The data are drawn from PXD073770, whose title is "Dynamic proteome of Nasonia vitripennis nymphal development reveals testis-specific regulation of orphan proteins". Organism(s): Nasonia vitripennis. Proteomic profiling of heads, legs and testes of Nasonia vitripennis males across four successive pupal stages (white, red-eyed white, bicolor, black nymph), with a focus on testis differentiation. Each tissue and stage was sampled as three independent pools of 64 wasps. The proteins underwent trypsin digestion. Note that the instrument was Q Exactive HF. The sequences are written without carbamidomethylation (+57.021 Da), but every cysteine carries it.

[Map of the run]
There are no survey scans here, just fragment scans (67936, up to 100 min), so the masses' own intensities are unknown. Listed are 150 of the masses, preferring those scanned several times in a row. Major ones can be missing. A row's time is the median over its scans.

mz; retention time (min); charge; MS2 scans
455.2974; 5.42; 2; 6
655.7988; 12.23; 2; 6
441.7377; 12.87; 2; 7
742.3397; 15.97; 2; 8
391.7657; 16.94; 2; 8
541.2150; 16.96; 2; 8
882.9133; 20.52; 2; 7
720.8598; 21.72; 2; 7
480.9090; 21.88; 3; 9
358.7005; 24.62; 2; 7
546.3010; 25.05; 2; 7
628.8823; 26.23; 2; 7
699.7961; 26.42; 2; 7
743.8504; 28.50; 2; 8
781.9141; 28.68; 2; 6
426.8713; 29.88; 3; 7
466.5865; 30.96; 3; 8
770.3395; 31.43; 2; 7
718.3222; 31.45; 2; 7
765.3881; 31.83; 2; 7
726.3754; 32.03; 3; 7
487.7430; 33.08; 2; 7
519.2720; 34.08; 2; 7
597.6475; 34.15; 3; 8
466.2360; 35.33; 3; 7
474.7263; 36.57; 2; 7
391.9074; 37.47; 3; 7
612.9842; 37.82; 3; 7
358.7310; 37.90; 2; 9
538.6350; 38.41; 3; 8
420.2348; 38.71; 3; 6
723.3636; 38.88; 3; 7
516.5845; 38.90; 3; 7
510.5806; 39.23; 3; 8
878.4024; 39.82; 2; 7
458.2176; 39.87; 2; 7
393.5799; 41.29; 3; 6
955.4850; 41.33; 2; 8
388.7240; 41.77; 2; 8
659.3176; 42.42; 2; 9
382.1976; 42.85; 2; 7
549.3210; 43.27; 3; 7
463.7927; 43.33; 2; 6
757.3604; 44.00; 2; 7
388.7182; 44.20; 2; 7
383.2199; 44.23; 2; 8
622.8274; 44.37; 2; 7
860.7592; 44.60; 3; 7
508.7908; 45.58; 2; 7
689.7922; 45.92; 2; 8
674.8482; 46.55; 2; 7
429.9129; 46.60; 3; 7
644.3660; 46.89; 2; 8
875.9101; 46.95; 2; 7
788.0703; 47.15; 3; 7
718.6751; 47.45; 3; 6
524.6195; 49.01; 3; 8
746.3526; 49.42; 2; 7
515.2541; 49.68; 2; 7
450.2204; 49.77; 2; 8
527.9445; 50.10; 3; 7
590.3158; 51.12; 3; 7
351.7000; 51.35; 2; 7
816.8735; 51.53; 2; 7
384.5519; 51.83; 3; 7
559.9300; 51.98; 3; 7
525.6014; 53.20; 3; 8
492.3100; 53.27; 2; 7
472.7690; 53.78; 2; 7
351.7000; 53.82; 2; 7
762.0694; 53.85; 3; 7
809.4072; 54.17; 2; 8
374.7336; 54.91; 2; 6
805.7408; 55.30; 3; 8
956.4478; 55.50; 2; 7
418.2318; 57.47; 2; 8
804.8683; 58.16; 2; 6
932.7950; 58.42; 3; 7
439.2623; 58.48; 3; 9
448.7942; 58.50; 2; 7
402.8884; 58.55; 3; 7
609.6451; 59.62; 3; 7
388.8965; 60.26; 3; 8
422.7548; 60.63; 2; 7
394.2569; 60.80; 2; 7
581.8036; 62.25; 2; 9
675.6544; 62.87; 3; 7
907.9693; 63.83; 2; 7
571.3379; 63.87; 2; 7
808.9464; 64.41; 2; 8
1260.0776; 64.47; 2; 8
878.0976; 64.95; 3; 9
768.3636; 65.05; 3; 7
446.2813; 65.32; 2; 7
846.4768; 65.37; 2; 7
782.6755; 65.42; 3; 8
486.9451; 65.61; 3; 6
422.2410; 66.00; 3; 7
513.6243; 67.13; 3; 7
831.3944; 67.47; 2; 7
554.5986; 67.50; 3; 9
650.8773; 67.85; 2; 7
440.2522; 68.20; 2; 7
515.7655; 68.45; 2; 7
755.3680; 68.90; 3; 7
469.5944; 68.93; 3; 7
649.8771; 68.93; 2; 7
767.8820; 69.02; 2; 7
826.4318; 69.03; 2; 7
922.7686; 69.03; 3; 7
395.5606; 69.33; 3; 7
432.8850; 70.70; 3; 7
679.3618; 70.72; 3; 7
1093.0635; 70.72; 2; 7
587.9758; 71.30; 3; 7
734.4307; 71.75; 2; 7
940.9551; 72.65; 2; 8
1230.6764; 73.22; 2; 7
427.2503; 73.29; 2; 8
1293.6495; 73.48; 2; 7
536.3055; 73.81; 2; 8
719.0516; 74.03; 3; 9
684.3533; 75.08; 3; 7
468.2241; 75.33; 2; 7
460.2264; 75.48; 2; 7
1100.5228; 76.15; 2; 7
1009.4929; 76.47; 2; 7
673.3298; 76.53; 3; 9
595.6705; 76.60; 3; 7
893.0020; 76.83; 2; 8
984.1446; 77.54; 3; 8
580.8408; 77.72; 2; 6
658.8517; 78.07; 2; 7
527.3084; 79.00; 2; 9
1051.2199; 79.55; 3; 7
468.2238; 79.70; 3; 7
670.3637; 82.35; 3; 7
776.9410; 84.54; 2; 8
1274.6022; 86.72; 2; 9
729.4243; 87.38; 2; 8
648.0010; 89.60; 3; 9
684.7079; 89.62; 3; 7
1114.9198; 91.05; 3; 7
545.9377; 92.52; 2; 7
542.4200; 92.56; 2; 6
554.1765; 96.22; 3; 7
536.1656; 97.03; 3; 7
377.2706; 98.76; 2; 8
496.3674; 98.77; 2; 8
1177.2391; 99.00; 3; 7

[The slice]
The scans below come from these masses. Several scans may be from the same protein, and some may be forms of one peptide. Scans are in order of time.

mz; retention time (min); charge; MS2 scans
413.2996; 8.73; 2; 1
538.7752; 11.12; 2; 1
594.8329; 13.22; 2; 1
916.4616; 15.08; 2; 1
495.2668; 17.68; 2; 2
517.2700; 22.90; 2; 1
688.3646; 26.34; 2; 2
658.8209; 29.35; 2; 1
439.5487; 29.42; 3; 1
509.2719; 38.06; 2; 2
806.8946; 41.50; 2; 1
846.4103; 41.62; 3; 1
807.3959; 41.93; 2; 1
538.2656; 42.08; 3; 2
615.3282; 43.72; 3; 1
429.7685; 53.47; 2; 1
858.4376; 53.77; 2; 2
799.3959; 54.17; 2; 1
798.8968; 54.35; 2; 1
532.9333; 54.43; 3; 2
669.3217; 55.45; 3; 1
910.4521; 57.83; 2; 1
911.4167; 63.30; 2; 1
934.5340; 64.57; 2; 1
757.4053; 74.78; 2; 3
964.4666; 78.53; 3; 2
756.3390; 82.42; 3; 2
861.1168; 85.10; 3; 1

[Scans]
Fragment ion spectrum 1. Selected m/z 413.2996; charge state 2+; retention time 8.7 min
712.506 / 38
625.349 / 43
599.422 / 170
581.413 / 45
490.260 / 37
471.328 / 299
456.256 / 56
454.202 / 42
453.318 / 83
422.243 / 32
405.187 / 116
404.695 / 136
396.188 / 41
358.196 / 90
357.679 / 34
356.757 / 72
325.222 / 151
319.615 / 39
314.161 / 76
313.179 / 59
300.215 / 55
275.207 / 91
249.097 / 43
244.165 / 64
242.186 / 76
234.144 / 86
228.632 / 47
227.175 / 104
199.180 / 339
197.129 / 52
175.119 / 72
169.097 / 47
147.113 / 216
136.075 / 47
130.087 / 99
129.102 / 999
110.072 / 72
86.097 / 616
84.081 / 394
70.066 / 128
Hits:
1) ILKPVKK - 0.85
Matched peaks: 70.066 [imm P]; 84.081 [imm K-NH3]; 86.097 [imm L/I]; 129.102 [y1-H2O]; 130.087 [y1-NH3]; 147.113 [y1]; 197.129 [int(PV)]; 199.180 [a2]; 227.175 [b2]; 242.186 [int(LK)]; 275.207 [y2]; 300.215 [y5 2+]; 325.222 [int(KPV)]; 356.757 [y6 2+]; 453.318 [y4-H2O]; 471.328 [y4]; 599.422 [y5]; 712.506 [y6]

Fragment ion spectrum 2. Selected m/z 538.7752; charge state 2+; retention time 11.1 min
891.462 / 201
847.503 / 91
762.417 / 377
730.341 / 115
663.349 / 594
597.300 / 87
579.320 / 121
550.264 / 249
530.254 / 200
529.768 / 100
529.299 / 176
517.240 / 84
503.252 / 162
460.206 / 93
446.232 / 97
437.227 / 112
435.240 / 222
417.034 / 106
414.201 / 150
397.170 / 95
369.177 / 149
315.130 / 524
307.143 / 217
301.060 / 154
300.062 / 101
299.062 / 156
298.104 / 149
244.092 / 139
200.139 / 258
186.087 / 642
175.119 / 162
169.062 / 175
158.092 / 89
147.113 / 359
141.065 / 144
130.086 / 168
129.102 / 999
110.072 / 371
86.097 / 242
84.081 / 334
Hits:
1) ANEVIDKCK - 0.99
Matched peaks: 84.081 [imm K-NH3]; 86.097 [imm L/I]; 129.102 [y1-H2O]; 130.086 [y1-NH3]; 147.113 [y1]; 158.092 [a2]; 169.062 [b2-NH3]; 186.087 [b2]; 244.092 [int(NE)]; 298.104 [b3-NH3]; 307.143 [y2]; 315.130 [b3]; 397.170 [b4-NH3]; 414.201 [b4]; 435.240 [y3]; 437.227 [y7-H2O 2+]; 446.232 [y7 2+]; 503.252 [y8 2+]; 517.240 [int(IDKC)]; 529.768 [parent-H2O 2+]; 530.254 [parent-NH3 2+]; 550.264 [y4]; 663.349 [y5]; 762.417 [y6]; 891.462 [y7]

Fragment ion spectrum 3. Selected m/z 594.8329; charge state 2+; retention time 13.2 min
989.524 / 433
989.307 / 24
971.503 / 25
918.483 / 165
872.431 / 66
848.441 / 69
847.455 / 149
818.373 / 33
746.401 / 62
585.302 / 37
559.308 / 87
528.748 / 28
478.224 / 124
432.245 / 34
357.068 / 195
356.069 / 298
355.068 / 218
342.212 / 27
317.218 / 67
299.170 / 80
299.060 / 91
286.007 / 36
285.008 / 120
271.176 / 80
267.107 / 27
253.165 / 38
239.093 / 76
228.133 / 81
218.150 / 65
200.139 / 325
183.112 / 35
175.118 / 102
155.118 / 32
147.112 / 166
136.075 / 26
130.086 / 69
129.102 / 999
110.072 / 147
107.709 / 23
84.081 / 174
Hits:
1) AKAATTNVDVAK - 0.99
Matched peaks: 84.081 [imm K-NH3]; 129.102 [y1-H2O]; 130.086 [y1-NH3]; 147.112 [y1]; 183.112 [b2-NH3]; 200.139 [b2]; 218.150 [y2]; 253.165 [b3-H2O]; 271.176 [b3]; 317.218 [y3]; 342.212 [b4]; 432.245 [y4]; 559.308 [y11 2+]; 746.401 [y7]; 847.455 [y8]; 918.483 [y9]; 971.503 [b10]; 989.524 [y10]

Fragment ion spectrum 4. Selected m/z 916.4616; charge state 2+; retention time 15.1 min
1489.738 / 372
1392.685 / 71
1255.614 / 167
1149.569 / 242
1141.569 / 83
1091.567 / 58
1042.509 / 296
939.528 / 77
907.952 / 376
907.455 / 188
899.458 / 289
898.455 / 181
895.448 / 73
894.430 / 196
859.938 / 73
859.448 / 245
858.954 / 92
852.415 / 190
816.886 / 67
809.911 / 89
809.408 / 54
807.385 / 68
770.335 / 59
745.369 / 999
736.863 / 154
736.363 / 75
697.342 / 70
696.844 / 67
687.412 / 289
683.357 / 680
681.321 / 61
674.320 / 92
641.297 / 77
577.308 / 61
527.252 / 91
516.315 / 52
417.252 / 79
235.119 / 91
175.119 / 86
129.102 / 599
Hits:
1) DVKPHNVMIDHENRK - 0.99
Matched peaks: 129.102 [y1-H2O]; 235.119 [int(PH)]; 417.252 [y3]; 577.308 [b5]; 674.320 [b6-NH3]; 683.357 [y5]; 696.844 [y11 2+]; 697.342 [y11 2+ isotope]; 736.363 [y12-H2O 2+]; 736.863 [y12-NH3 2+]; 745.369 [y12 2+]; 809.408 [y13 2+]; 809.911 [y13 2+ isotope]; 858.954 [y14 2+]; 894.430 [y7-NH3]; 907.455 [parent-H2O 2+]; 907.952 [parent-NH3 2+]; 1042.509 [y8]; 1141.569 [y9]; 1149.569 [b10]; 1255.614 [y10]; 1392.685 [y11]; 1489.738 [y12]

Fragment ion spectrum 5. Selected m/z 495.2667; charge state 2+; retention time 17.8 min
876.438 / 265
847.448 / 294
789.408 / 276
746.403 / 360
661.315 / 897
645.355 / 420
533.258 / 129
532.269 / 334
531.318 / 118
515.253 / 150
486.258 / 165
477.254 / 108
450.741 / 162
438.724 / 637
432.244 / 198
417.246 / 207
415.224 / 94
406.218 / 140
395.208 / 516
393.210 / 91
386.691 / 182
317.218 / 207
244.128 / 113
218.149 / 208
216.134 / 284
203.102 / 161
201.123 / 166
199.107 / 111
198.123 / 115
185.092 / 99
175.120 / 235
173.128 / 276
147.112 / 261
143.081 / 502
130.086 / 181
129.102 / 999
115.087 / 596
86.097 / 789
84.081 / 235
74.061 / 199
Compared with scan 3, this peptide measures about 199.13 Da lighter. The peaks in common include that scan's y1, y2, y3, y4, y7 and y8. Shifted by that mass: that scan's b4 to 143.081 (b2 here).
Hits:
1) AATTNVDVAK - 0.99
Matched peaks: 74.061 [imm T]; 84.081 [imm K-NH3]; 115.087 [a2]; 129.102 [y1-H2O]; 130.086 [y1-NH3]; 143.081 [b2]; 147.112 [y1]; 201.123 [y2-NH3]; 216.134 [a3]; 218.149 [y2]; 244.128 [b3]; 317.218 [y3]; 432.244 [y4]; 450.741 [y9-H2O 2+]; 486.258 [parent-H2O 2+]; 531.318 [y5]; 645.355 [y6]; 746.403 [y7]; 847.448 [y8]

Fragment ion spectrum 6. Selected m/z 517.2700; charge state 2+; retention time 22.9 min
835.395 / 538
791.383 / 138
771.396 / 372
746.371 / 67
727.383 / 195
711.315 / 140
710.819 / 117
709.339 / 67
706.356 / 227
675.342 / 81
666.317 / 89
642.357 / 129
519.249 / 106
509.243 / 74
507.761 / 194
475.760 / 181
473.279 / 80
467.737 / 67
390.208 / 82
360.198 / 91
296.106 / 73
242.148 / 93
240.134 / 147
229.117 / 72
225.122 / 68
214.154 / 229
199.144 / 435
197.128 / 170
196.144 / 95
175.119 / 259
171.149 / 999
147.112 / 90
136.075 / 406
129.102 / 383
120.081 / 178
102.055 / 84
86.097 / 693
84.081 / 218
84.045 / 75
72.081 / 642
Hits:
1) VVEGM(ox)EVVR - 0.99
Matched peaks: 72.081 [imm V]; 84.045 [imm E-H2O]; 102.055 [imm E]; 171.149 [a2]; 175.119 [y1]; 199.144 [b2]; 467.737 [y8 2+]; 642.357 [y6-CH4SO]; 706.356 [y6]; 771.396 [y7-CH4SO]; 835.395 [y7]

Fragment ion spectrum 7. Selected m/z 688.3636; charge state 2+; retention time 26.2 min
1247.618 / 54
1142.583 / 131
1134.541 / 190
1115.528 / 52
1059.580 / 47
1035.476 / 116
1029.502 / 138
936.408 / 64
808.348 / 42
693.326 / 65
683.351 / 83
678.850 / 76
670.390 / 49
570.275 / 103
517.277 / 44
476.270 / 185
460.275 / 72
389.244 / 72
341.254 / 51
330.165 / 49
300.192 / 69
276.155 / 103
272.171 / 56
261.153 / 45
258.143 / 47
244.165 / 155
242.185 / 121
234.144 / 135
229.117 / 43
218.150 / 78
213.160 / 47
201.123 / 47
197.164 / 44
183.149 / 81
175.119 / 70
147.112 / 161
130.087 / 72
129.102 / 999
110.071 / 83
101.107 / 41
Hits:
1) KIVVQDCGEIKS - 0.99
Matched peaks: 101.107 [a1]; 234.144 [y2]; 242.185 [b2]; 341.254 [b3]; 476.270 [y4]; 693.326 [y6]; 808.348 [y7]; 936.408 [y8]; 1029.502 [b9]; 1035.476 [y9]; 1134.541 [y10]; 1142.583 [b10]; 1247.618 [y11]

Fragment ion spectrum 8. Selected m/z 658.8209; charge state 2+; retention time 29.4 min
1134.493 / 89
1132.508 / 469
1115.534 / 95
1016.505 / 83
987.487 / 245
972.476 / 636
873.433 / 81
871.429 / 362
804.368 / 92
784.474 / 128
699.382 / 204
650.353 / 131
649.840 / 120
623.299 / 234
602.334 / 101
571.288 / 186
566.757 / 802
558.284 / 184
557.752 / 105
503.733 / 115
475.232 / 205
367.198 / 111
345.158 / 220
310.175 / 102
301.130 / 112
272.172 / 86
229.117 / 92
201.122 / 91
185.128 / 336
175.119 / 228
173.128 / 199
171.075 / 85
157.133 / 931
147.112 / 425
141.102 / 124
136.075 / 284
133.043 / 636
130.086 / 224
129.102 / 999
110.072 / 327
Hits:
1) ALCTGDKGFGYK - 0.99
Matched peaks: 129.102 [y1-H2O]; 130.086 [y1-NH3]; 133.043 [imm C(cam)]; 136.075 [imm Y]; 147.112 [y1]; 157.133 [a2]; 185.128 [b2]; 310.175 [y2]; 345.158 [b3]; 367.198 [y3]; 557.752 [y10-H2O 2+]; 566.757 [y10 2+]; 571.288 [y5]; 623.299 [y11 2+]; 699.382 [y6]; 871.429 [y8]; 972.476 [y9]; 1132.508 [y10]

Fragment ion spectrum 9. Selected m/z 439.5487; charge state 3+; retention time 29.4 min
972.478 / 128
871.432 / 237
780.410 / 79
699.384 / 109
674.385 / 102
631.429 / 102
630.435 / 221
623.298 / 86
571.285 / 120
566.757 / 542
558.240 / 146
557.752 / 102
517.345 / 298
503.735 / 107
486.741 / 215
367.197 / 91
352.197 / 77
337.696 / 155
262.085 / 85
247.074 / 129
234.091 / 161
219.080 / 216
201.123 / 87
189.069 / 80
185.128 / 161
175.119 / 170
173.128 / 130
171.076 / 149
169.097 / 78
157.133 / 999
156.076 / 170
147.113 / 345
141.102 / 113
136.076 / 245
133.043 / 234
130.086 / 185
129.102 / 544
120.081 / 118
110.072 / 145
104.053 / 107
Same neutral mass as scan 8, at another charge and at about the same time. The peaks in common include scan 8's y1, y3, y5, y6, y8, y9, y10 2+ and y11 2+.
Hits:
1) ALCTGDKGFGYK - 0.99
Matched peaks: 120.081 [imm F]; 129.102 [y1-H2O]; 130.086 [y1-NH3]; 133.043 [imm C(cam)]; 136.076 [imm Y]; 147.113 [y1]; 157.133 [a2]; 185.128 [b2]; 234.091 [int(CT-CO)]; 262.085 [int(CT)]; 367.197 [y3]; 486.741 [y9 2+]; 557.752 [y10-H2O 2+]; 558.240 [y10-NH3 2+]; 566.757 [y10 2+]; 571.285 [y5]; 623.298 [y11 2+]; 699.384 [y6]; 871.432 [y8]; 972.478 [y9]

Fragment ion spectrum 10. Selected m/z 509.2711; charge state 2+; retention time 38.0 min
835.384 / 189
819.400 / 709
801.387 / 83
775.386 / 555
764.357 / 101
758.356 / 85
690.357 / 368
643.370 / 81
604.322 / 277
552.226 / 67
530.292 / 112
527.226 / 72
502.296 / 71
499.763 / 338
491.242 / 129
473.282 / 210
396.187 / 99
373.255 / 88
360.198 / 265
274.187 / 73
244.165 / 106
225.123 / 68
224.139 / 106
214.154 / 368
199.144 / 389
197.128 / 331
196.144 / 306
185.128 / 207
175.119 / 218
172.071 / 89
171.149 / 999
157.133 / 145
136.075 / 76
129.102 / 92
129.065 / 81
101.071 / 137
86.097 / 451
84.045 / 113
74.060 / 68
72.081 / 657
Compared with scan 6, this peptide measures about 16.00 Da lighter. Recurring here: that scan's b2 and y1. Shifted by that mass: scan 6's y6 to 690.357, y7 to 819.400.
Hits:
1) VVEGMEVVR - 0.95
Matched peaks: 72.081 [imm V]; 84.045 [imm E-H2O]; 171.149 [a2]; 175.119 [y1]; 199.144 [b2]; 274.187 [y2]; 373.255 [y3]; 502.296 [y4]; 690.357 [y6]; 801.387 [y7-H2O]; 819.400 [y7]
Likely also present: LAACLMANR (2+), giving 185.128 [b2]; 360.198 [y3]; 491.242 [y4]; 604.322 [y5]; 764.357 [y6]; 835.384 [y7]

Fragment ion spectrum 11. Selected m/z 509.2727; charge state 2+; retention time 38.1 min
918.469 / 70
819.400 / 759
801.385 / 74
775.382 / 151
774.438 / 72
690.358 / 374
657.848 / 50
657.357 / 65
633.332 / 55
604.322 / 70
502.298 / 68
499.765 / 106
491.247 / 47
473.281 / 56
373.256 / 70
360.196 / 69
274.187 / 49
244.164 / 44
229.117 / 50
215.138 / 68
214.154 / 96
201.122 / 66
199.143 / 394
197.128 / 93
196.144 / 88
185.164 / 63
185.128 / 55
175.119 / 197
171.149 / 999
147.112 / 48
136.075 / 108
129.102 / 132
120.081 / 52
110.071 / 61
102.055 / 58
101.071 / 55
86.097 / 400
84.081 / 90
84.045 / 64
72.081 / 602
Same precursor as scan 10 and at about the same time. Recurring here: scan 10's b2, y1, y2, y3, y4, y6 and y7.
Hits:
1) VVEGMEVVR - 0.99
Matched peaks: 72.081 [imm V]; 84.045 [imm E-H2O]; 102.055 [imm E]; 171.149 [a2]; 175.119 [y1]; 199.143 [b2]; 201.122 [int(VE-CO)]; 229.117 [int(VE)]; 274.187 [y2]; 373.256 [y3]; 502.298 [y4]; 633.332 [y5]; 690.358 [y6]; 801.385 [y7-H2O]; 819.400 [y7]; 918.469 [y8]

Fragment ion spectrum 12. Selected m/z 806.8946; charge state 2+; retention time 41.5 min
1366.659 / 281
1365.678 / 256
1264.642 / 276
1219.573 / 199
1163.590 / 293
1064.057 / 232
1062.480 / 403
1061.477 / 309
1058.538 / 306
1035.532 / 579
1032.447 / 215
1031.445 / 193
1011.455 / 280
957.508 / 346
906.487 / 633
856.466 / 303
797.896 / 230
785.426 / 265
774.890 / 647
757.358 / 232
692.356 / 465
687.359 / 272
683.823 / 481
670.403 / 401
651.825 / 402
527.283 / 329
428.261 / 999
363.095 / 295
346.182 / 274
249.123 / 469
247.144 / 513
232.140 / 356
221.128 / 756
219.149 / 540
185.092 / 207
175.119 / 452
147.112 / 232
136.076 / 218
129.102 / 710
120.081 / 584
Hits:
1) VFFDM(ox)TADNKPVGR - 0.99
Matched peaks: 120.081 [imm F]; 175.119 [y1]; 219.149 [a2]; 232.140 [y2]; 247.144 [b2]; 428.261 [y4]; 651.825 [y12-CH4SO 2+]; 670.403 [y6]; 683.823 [y12 2+]; 757.358 [y13 2+]; 774.890 [parent-CH4SO 2+]; 785.426 [y7]; 856.466 [y8]; 957.508 [y9]; 1219.573 [y11]
Likely also present: TFTTQETITNATSAK (2+), giving 147.112 [y1]; 249.123 [b2]; 692.356 [y7]; 906.487 [y9]; 1035.532 [y10]; 1163.590 [y11]; 1264.642 [y12]; 1365.678 [y13]

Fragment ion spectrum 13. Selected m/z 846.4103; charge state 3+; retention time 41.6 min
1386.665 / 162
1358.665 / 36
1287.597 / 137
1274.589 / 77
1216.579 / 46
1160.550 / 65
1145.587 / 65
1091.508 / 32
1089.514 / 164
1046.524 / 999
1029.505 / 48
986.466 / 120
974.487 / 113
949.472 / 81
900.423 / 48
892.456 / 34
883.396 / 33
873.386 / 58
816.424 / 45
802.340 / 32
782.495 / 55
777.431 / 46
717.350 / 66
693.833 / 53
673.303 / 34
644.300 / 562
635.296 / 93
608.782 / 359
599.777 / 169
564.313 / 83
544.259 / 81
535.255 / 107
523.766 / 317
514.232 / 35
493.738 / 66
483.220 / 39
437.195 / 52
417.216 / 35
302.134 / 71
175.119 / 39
Hits: no peptide assigned
Part of the spectrum fits: VGIM(ox)NADGTVNEEVAR (2+), giving 175.119 [y1]; 417.216 [b4]; 717.350 [y6]; 816.424 [y7]; 974.487 [y9]; 1089.514 [y10]; 1160.550 [y11]; 1274.589 [y12]

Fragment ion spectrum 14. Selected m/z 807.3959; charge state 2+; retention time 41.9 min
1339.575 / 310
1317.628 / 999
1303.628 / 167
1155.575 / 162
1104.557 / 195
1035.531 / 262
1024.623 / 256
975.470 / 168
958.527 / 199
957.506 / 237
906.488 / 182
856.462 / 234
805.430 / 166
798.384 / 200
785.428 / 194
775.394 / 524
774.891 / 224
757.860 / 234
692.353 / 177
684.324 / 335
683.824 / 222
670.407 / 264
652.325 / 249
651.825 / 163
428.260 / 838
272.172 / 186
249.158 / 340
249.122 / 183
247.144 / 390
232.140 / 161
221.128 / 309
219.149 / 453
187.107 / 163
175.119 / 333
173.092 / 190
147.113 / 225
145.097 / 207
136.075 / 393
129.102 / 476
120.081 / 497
Hits:
1) VFFDM(ox)TADNKPVGR as its M+1 isotope - 0.99
Matched peaks: 120.081 [imm F]; 175.119 [y1]; 219.149 [a2]; 232.140 [y2]; 247.144 [b2]; 428.260 [y4]; 651.825 [y12-CH4SO 2+]; 652.325 [y12-CH4SO 2+ isotope]; 670.407 [y6]; 683.824 [y12 2+]; 684.324 [y12 2+ isotope]; 774.891 [parent-CH4SO 2+]; 775.394 [parent-CH4SO 2+ isotope]; 785.428 [y7]; 798.384 [parent-NH3 2+]; 856.462 [y8]; 957.506 [y9]; 1104.557 [y10]; 1155.575 [y11-CH4SO]

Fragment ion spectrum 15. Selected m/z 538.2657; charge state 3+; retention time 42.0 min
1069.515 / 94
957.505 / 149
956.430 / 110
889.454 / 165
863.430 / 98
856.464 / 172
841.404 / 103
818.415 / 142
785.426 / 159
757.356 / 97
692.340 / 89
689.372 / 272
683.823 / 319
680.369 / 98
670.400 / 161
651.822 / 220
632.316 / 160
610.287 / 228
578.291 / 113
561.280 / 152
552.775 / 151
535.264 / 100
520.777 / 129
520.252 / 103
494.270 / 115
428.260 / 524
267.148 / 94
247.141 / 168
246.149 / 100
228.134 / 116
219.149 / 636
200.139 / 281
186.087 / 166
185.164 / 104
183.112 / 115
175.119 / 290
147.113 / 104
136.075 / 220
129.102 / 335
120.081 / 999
The same neutral mass as scan 12, in a different charge state and at about the same time. Shared peaks include that scan's y1, y4, y6, y7, y8, y9, y12 2+ and y13 2+.
Hits:
1) VFFDM(ox)TADNKPVGR - 0.99
Matched peaks: 120.081 [imm F]; 175.119 [y1]; 219.149 [a2]; 247.141 [b2]; 428.260 [y4]; 520.777 [y10-CH4SO 2+]; 552.775 [y10 2+]; 578.291 [y11-CH4SO 2+]; 610.287 [y11 2+]; 651.822 [y12-CH4SO 2+]; 670.400 [y6]; 683.823 [y12 2+]; 757.356 [y13 2+]; 785.426 [y7]; 856.464 [y8]; 957.505 [y9]

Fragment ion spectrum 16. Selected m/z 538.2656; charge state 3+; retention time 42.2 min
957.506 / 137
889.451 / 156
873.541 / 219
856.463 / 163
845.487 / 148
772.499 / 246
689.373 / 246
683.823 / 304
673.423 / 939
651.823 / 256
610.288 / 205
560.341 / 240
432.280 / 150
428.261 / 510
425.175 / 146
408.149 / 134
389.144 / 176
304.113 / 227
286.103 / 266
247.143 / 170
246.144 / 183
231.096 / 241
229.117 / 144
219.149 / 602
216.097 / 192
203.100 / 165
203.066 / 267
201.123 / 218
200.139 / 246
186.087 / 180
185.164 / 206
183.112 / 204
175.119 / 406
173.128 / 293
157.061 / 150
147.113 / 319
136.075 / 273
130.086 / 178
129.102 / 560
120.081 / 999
Same precursor as scan 15 and at about the same time. The peaks in common include that scan's b2, y1, y4, y8, y9, y11 2+ and y12 2+.
Hits:
1) VFFDM(ox)TADNKPVGR - 0.90
Matched peaks: 120.081 [imm F]; 175.119 [y1]; 219.149 [a2]; 247.143 [b2]; 428.261 [y4]; 610.288 [y11 2+]; 651.823 [y12-CH4SO 2+]; 683.823 [y12 2+]; 856.463 [y8]; 957.506 [y9]

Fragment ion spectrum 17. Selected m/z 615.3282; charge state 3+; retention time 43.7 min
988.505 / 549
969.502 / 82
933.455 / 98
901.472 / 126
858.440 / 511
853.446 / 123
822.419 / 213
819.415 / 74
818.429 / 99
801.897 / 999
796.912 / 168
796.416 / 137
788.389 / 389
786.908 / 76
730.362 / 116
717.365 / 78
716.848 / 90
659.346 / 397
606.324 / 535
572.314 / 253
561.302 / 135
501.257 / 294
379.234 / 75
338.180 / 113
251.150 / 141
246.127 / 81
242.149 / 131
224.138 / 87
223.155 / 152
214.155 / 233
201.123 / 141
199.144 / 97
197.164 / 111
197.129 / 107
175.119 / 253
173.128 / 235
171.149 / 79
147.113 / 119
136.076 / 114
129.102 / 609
Hits:
1) KIGIMRPDGSIDVESAR - 0.90
Matched peaks: 175.119 [y1]; 561.302 [y5]; 716.848 [y13 2+]; 801.897 [y15 2+]; 858.440 [y16 2+]; 933.455 [y9]
Likely also present: QLSIESPSVGGR (2+), giving 242.149 [b2]; 572.314 [y6]; 659.346 [y7]; 788.389 [y8]; 901.472 [y9]; 988.505 [y10]

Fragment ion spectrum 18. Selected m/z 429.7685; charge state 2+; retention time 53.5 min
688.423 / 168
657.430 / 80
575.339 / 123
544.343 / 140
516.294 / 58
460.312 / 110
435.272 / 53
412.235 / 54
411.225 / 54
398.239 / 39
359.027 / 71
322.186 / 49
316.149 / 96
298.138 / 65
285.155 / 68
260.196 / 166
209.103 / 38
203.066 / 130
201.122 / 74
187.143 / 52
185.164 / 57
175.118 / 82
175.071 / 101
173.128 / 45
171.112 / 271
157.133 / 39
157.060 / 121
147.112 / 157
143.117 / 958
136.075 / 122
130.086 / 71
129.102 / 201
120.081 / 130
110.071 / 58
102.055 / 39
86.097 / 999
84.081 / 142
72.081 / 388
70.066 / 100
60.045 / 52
Hits:
1) AVIDSIIK - 0.99
Matched peaks: 60.045 [imm S]; 72.081 [imm V]; 84.081 [imm K-NH3]; 86.097 [imm L/I]; 129.102 [y1-H2O]; 130.086 [y1-NH3]; 143.117 [a2]; 147.112 [y1]; 171.112 [b2]; 173.128 [int(SI-CO)]; 175.071 [int(DS-CO)]; 201.122 [int(SI)]; 203.066 [int(DS)]; 260.196 [y2]; 298.138 [int(IDS-H2O)]; 316.149 [int(IDS)]; 460.312 [y4]; 575.339 [y5]; 688.423 [y6]

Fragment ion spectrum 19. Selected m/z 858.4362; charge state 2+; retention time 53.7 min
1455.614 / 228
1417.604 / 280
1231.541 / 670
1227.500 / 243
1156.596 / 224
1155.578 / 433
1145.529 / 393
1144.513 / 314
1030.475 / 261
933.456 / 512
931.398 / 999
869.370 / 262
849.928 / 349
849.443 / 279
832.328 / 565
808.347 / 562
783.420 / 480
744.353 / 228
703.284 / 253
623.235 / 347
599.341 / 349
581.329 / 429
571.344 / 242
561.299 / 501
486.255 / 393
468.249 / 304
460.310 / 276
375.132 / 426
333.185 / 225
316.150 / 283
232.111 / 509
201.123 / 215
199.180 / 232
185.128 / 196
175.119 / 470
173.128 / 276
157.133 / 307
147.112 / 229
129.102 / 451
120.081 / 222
Compared with scan 17, the neutral mass is about 128.10 Da lighter. Shared peaks include scan 17's y1, y5 and y9.
Hits:
1) IGIMRPDGSIDVESAR - 0.90
Matched peaks: 175.119 [y1]; 316.150 [int(SID)]; 333.185 [y3]; 561.299 [y5]; 571.344 [b5]; 783.420 [b7]; 849.443 [parent-H2O 2+]; 849.928 [parent-NH3 2+]; 933.456 [y9]; 1030.475 [y10-H2O]; 1145.529 [y11]; 1155.578 [b11]

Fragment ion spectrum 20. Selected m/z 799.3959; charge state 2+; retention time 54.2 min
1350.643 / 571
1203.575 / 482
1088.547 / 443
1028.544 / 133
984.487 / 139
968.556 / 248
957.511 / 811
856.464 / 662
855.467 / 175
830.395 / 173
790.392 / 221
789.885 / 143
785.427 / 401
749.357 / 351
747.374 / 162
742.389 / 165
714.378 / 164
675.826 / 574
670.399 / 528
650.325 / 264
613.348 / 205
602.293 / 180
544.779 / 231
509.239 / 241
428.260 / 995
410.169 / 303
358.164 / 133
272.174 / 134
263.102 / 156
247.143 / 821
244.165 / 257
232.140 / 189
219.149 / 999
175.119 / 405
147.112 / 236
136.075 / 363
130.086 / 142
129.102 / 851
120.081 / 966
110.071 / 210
Hits:
1) VFFDMTADNKPVGR as its M+1 isotope - 0.99
Matched peaks: 120.081 [imm F]; 175.119 [y1]; 219.149 [a2]; 232.140 [y2]; 247.143 [b2]; 263.102 [int(FD)]; 410.169 [int(FFD)]; 428.260 [y4]; 509.239 [b4]; 544.779 [y10 2+]; 602.293 [y11 2+]; 670.399 [y6]; 675.826 [y12 2+]; 749.357 [y13 2+]; 785.427 [y7]; 789.885 [parent-H2O 2+]; 790.392 [parent-H2O 2+ isotope]; 856.464 [y8]; 957.511 [y9]; 1088.547 [y10]; 1203.575 [y11]; 1350.643 [y12]

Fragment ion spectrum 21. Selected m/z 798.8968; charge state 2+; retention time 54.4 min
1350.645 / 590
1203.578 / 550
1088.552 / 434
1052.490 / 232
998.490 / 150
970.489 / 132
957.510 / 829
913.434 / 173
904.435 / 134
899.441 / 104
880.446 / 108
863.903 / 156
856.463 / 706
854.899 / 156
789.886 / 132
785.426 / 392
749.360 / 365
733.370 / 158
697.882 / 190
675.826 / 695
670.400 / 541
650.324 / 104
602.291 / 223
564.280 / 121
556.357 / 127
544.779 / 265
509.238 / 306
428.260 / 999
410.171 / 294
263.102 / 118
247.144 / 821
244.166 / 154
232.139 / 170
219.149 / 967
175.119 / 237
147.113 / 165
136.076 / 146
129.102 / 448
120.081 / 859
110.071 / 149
Against scan 12, the neutral mass is about 16.00 Da lighter. The peaks in common include scan 12's b2, y1, y2, y4, y6, y7, y8 and y9. Shifted by that mass, divided by the ion's charge: that scan's y11 to 1203.578, y12 2+ to 675.826, y13 2+ to 749.360.
Hits:
1) VFFDMTADNKPVGR - 0.99
Matched peaks: 120.081 [imm F]; 175.119 [y1]; 219.149 [a2]; 232.139 [y2]; 247.144 [b2]; 263.102 [int(FD)]; 410.171 [int(FFD)]; 428.260 [y4]; 509.238 [b4]; 544.779 [y10 2+]; 556.357 [y5]; 602.291 [y11 2+]; 670.400 [y6]; 675.826 [y12 2+]; 749.360 [y13 2+]; 785.426 [y7]; 789.886 [parent-H2O 2+]; 856.463 [y8]; 957.510 [y9]; 1088.552 [y10]; 1203.578 [y11]; 1350.645 [y12]

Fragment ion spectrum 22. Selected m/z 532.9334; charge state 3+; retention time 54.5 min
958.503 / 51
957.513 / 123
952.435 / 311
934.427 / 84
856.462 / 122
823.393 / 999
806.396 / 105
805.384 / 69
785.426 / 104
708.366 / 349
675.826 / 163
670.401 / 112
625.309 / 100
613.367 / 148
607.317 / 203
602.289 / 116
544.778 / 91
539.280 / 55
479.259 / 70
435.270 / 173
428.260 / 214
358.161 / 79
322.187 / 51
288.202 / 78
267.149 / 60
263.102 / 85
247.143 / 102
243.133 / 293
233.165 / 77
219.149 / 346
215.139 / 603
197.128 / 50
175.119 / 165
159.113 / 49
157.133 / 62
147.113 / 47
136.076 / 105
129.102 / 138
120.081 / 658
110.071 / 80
Same neutral mass as scan 21, at another charge and at about the same time. The peaks in common include scan 21's y4, y6, y7, y8, y9, y10 2+, y11 2+ and y12 2+.
Hits:
1) VFFDMTADNKPVGR - 0.99
Matched peaks: 120.081 [imm F]; 175.119 [y1]; 219.149 [a2]; 247.143 [b2]; 428.260 [y4]; 479.259 [y9 2+]; 544.778 [y10 2+]; 602.289 [y11 2+]; 670.401 [y6]; 675.826 [y12 2+]; 785.426 [y7]; 856.462 [y8]; 957.513 [y9]
Likely also present: LEDTGDLFR (2+), giving 243.133 [b2]; 322.187 [y2]; 358.161 [b3]; 435.270 [y3]; 607.317 [y5]; 708.366 [y6]; 823.393 [y7]; 952.435 [y8]

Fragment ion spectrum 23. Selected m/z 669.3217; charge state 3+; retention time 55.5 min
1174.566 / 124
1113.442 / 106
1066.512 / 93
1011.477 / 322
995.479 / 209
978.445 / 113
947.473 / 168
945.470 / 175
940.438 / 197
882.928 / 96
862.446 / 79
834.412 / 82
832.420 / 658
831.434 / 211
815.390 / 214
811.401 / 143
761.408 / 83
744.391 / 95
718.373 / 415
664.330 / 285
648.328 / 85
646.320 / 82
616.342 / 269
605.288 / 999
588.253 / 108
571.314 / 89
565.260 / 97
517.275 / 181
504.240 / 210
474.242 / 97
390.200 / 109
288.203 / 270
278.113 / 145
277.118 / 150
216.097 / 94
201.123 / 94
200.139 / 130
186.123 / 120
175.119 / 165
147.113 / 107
Hits:
1) GKYSEVFEAYNITNNEK - 0.99
Matched peaks: 147.113 [y1]; 186.123 [b2]; 216.097 [int(TN)]; 277.118 [int(FE)]; 278.113 [int(YN)]; 390.200 [y3]; 504.240 [y4]; 565.260 [b5]; 605.288 [y5]; 646.320 [b6-H2O]; 664.330 [b6]; 718.373 [y6]; 811.401 [b7]; 815.390 [y7-NH3]; 832.420 [y7]; 940.438 [b8]; 978.445 [y8-NH3]; 995.479 [y8]; 1011.477 [b9]; 1066.512 [y9]
Likely also present: KKDFEIADLNSQVNDLR (3+), giving 175.119 [y1]; 288.203 [y2]; 517.275 [y4]; 616.342 [y5]; 831.434 [y7]; 945.470 [y8]

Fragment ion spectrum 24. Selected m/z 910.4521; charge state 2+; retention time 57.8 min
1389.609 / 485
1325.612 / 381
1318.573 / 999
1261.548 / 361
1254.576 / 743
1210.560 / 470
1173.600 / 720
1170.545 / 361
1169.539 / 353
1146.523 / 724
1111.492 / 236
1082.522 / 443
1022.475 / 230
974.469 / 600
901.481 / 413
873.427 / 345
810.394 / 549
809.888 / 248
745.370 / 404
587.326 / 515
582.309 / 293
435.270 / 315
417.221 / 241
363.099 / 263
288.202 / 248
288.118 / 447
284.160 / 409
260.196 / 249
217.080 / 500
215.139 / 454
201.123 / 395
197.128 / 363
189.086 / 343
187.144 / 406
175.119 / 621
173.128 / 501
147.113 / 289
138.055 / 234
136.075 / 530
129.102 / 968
Hits:
1) SIYGTKFEDENFQLK as its M+1 isotope - 0.90
Matched peaks: 129.102 [y1-H2O]; 136.075 [imm Y]; 147.113 [y1]; 173.128 [a2]; 201.123 [b2]; 260.196 [y2]; 809.888 [y13 2+]; 810.394 [y13 2+ isotope]; 1022.475 [y8]; 1169.539 [y9]; 1170.545 [y9 isotope]

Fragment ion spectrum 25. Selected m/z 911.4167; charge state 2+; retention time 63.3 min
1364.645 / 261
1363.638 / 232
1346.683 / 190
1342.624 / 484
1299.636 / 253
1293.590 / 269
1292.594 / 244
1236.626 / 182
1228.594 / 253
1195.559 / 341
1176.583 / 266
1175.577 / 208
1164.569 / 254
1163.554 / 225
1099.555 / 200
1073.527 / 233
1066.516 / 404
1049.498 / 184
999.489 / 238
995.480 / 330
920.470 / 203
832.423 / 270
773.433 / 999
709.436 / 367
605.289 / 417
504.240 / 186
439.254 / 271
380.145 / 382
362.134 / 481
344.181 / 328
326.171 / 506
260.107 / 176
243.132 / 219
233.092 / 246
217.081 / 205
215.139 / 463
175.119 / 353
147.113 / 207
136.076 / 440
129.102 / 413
Hits:
1) YSEVFEAYNITNNEK as its M+1 isotope - 0.99
Matched peaks: 129.102 [y1-H2O]; 136.076 [imm Y]; 147.113 [y1]; 233.092 [b2-H2O]; 362.134 [b3-H2O]; 380.145 [b3]; 504.240 [y4]; 605.289 [y5]; 832.423 [y7]; 995.480 [y8]; 1049.498 [y9-NH3]; 1066.516 [y9]; 1195.559 [y10]; 1342.624 [y11]

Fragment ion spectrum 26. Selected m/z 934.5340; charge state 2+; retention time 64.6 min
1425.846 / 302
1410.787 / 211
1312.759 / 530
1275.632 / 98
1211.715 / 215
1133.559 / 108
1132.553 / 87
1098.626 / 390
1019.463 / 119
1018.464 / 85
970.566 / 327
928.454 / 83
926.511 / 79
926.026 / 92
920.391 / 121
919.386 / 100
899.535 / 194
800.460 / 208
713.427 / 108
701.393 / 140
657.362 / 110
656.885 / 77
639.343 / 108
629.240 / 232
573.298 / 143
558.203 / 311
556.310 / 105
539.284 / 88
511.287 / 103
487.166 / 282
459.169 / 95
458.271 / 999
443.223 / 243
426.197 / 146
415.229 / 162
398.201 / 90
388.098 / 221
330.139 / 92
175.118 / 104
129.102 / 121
Hits:
1) GGTNIITLQAVVKDPVSR - 0.99
Matched peaks: 175.118 [y1]; 330.139 [b4]; 415.229 [a5]; 426.197 [b5-NH3]; 443.223 [b5]; 458.271 [y4]; 539.284 [b6-NH3]; 556.310 [b6]; 573.298 [y5]; 639.343 [b7-H2O]; 656.885 [y12 2+]; 657.362 [b7]; 701.393 [y6]; 713.427 [y13 2+]; 800.460 [y7]; 899.535 [y8]; 926.026 [parent-NH3 2+]; 970.566 [y9]; 1098.626 [y10]; 1211.715 [y11]; 1312.759 [y12]; 1410.787 [b14]; 1425.846 [y13]

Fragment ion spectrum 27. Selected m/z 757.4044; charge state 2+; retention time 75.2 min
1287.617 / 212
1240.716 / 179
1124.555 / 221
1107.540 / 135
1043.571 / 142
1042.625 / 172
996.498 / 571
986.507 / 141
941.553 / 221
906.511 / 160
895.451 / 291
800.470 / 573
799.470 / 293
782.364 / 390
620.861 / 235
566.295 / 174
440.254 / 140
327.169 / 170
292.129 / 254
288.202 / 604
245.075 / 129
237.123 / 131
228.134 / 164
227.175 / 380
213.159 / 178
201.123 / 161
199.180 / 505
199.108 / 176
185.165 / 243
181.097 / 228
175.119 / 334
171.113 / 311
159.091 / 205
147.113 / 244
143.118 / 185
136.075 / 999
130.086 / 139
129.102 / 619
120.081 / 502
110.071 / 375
Hits:
1) LLYQTLTDYDIR - 0.90
Matched peaks: 136.075 [imm Y]; 175.119 [y1]; 199.180 [a2]; 227.175 [b2]; 288.202 [y2]; 292.129 [int(YQ)]; 566.295 [y4]; 782.364 [y6]; 895.451 [y7]; 996.498 [y8]; 1124.555 [y9]; 1287.617 [y10]

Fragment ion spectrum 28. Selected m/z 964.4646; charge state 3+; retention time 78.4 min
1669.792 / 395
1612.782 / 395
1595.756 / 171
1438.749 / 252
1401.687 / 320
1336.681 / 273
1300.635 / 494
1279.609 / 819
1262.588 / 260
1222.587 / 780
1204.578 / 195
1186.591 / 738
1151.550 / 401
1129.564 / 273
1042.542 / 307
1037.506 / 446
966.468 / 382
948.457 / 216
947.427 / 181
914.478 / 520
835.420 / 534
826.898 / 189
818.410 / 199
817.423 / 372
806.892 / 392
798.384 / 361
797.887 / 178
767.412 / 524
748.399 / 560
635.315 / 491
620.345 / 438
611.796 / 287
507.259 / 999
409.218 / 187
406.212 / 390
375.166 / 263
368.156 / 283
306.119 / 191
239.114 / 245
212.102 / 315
Hits:
1) HTEPGILSMANAGPNTNGSQFFITCVK - 0.99
Matched peaks: 212.102 [int(PN)]; 239.114 [b2]; 368.156 [b3]; 406.212 [y3]; 409.218 [b8-H2O 2+]; 507.259 [y4]; 611.796 [b12 2+]; 620.345 [y5]; 635.315 [b6]; 748.399 [b7]; 767.412 [y6]; 797.887 [y14-H2O 2+]; 798.384 [y14-NH3 2+]; 806.892 [y14 2+]; 817.423 [b8-H2O]; 826.898 [y15-NH3 2+]; 914.478 [y7]; 948.457 [b9-H2O]; 966.468 [b9]; 1037.506 [b10]; 1042.542 [y8]; 1129.564 [y9]; 1151.550 [b11]; 1186.591 [y10]; 1204.578 [b12-H2O]; 1222.587 [b12]; 1262.588 [b13-NH3]; 1279.609 [b13]; 1300.635 [y11]; 1401.687 [y12]; 1595.756 [y14-NH3]; 1612.782 [y14]; 1669.792 [y15]

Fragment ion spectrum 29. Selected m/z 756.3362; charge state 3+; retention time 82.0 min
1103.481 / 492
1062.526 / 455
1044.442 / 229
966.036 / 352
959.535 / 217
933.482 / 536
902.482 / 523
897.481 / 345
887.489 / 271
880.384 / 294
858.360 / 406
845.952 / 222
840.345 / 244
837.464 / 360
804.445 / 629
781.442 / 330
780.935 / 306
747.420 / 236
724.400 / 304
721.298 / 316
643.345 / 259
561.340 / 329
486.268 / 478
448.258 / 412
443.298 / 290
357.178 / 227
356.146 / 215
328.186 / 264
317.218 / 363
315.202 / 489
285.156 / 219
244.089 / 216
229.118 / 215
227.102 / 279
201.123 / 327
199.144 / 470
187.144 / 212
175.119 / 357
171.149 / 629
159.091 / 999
Hits: unknown

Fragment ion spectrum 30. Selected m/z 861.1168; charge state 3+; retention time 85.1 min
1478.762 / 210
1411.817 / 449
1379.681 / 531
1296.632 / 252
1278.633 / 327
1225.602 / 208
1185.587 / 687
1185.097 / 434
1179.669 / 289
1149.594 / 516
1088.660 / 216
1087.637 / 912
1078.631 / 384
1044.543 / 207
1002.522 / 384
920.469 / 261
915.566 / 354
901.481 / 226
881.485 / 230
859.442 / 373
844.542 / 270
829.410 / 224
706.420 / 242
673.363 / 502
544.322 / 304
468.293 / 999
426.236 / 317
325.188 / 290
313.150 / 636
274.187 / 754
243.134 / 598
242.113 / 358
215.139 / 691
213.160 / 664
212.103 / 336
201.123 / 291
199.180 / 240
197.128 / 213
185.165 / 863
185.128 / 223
Hits:
1) VLGTEELFEYLDKYHIELDVR - 0.90
Matched peaks: 185.165 [a2]; 213.160 [b2]; 274.187 [y2]; 881.485 [y7]; 920.469 [y14 2+]; 1044.543 [y8]; 1185.097 [y19 2+]

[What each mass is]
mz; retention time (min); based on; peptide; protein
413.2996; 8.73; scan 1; ILKPVKK; Casein kinase II subunit alpha (A0A7M7QKY4)
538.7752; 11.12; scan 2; ANEVIDKCK; OBP26
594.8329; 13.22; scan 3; AKAATTNVDVAK; OBP26
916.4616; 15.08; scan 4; DVKPHNVMIDHENRK; Casein kinase II subunit alpha (A0A7M7QKY4)
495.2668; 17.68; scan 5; AATTNVDVAK; OBP26
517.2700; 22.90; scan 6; VVEGM(ox)EVVR; Peptidyl-prolyl cis-trans isomerase (A0A7M7G6B9)
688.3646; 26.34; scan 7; KIVVQDCGEIKS; Peptidyl-prolyl cis-trans isomerase (A0A7M7G6B9)
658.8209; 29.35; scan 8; ALCTGDKGFGYK; Peptidyl-prolyl cis-trans isomerase (A0A7M7G6B9)
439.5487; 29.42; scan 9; ALCTGDKGFGYK; Peptidyl-prolyl cis-trans isomerase (A0A7M7G6B9)
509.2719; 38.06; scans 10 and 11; VVEGMEVVR; Peptidyl-prolyl cis-trans isomerase (A0A7M7G6B9)
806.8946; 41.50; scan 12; VFFDM(ox)TADNKPVGR; Peptidyl-prolyl cis-trans isomerase (A0A7M7G6B9)
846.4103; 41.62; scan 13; unknown; -
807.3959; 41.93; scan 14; VFFDM(ox)TADNKPVGR as its M+1 isotope; Peptidyl-prolyl cis-trans isomerase (A0A7M7G6B9)
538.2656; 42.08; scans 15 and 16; VFFDM(ox)TADNKPVGR; Peptidyl-prolyl cis-trans isomerase (A0A7M7G6B9)
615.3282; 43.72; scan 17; KIGIMRPDGSIDVESAR; OBP26
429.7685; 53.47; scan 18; AVIDSIIK; OBP26
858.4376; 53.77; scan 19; IGIMRPDGSIDVESAR; OBP26
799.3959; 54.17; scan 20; VFFDMTADNKPVGR as its M+1 isotope; Peptidyl-prolyl cis-trans isomerase (A0A7M7G6B9)
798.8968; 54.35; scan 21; VFFDMTADNKPVGR; Peptidyl-prolyl cis-trans isomerase (A0A7M7G6B9)
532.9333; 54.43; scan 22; VFFDMTADNKPVGR; Peptidyl-prolyl cis-trans isomerase (A0A7M7G6B9)
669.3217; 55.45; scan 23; GKYSEVFEAYNITNNEK; Casein kinase II subunit alpha (A0A7M7QKY4)
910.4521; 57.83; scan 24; SIYGTKFEDENFQLK as its M+1 isotope; Peptidyl-prolyl cis-trans isomerase (A0A7M7G6B9)
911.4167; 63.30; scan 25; YSEVFEAYNITNNEK as its M+1 isotope; Casein kinase II subunit alpha (A0A7M7QKY4)
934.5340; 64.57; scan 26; GGTNIITLQAVVKDPVSR; Casein kinase II subunit alpha (A0A7M7QKY4)
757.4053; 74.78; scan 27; LLYQTLTDYDIR; Casein kinase II subunit alpha (A0A7M7QKY4)
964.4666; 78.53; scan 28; HTEPGILSMANAGPNTNGSQFFITCVK; Peptidyl-prolyl cis-trans isomerase (A0A7M7G6B9)
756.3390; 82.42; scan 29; unknown; -
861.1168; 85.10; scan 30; VLGTEELFEYLDKYHIELDVR; Casein kinase II subunit alpha (A0A7M7QKY4)

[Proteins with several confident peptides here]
- Scans 1, 4, 23, 25, 26, 27 and 30: 7 peptides of Casein kinase II subunit alpha (A0A7M7QKY4). These scans cover residues 46-62, 67-73, 88-105, 121-132, 154-168 and 246-266 of its 420 residues.
- Scans 2, 3, 5, 17, 18 and 19: 6 peptides of Putative odorant binding protein 26 (OBP26, G8B1N1). These scans cover residues 44-51 and 71-108 of its 136 residues.
- Scans 6, 7, 8, 9, 10, 11, 12, 14, 15, 16, 20, 21, 22, 24 and 28: 6 peptides of Peptidyl-prolyl cis-trans isomerase (100121594, A0A7M7G6B9). These scans cover residues 58-71, 90-101, 129-170, 184-192 and 207-218 of its 218 residues.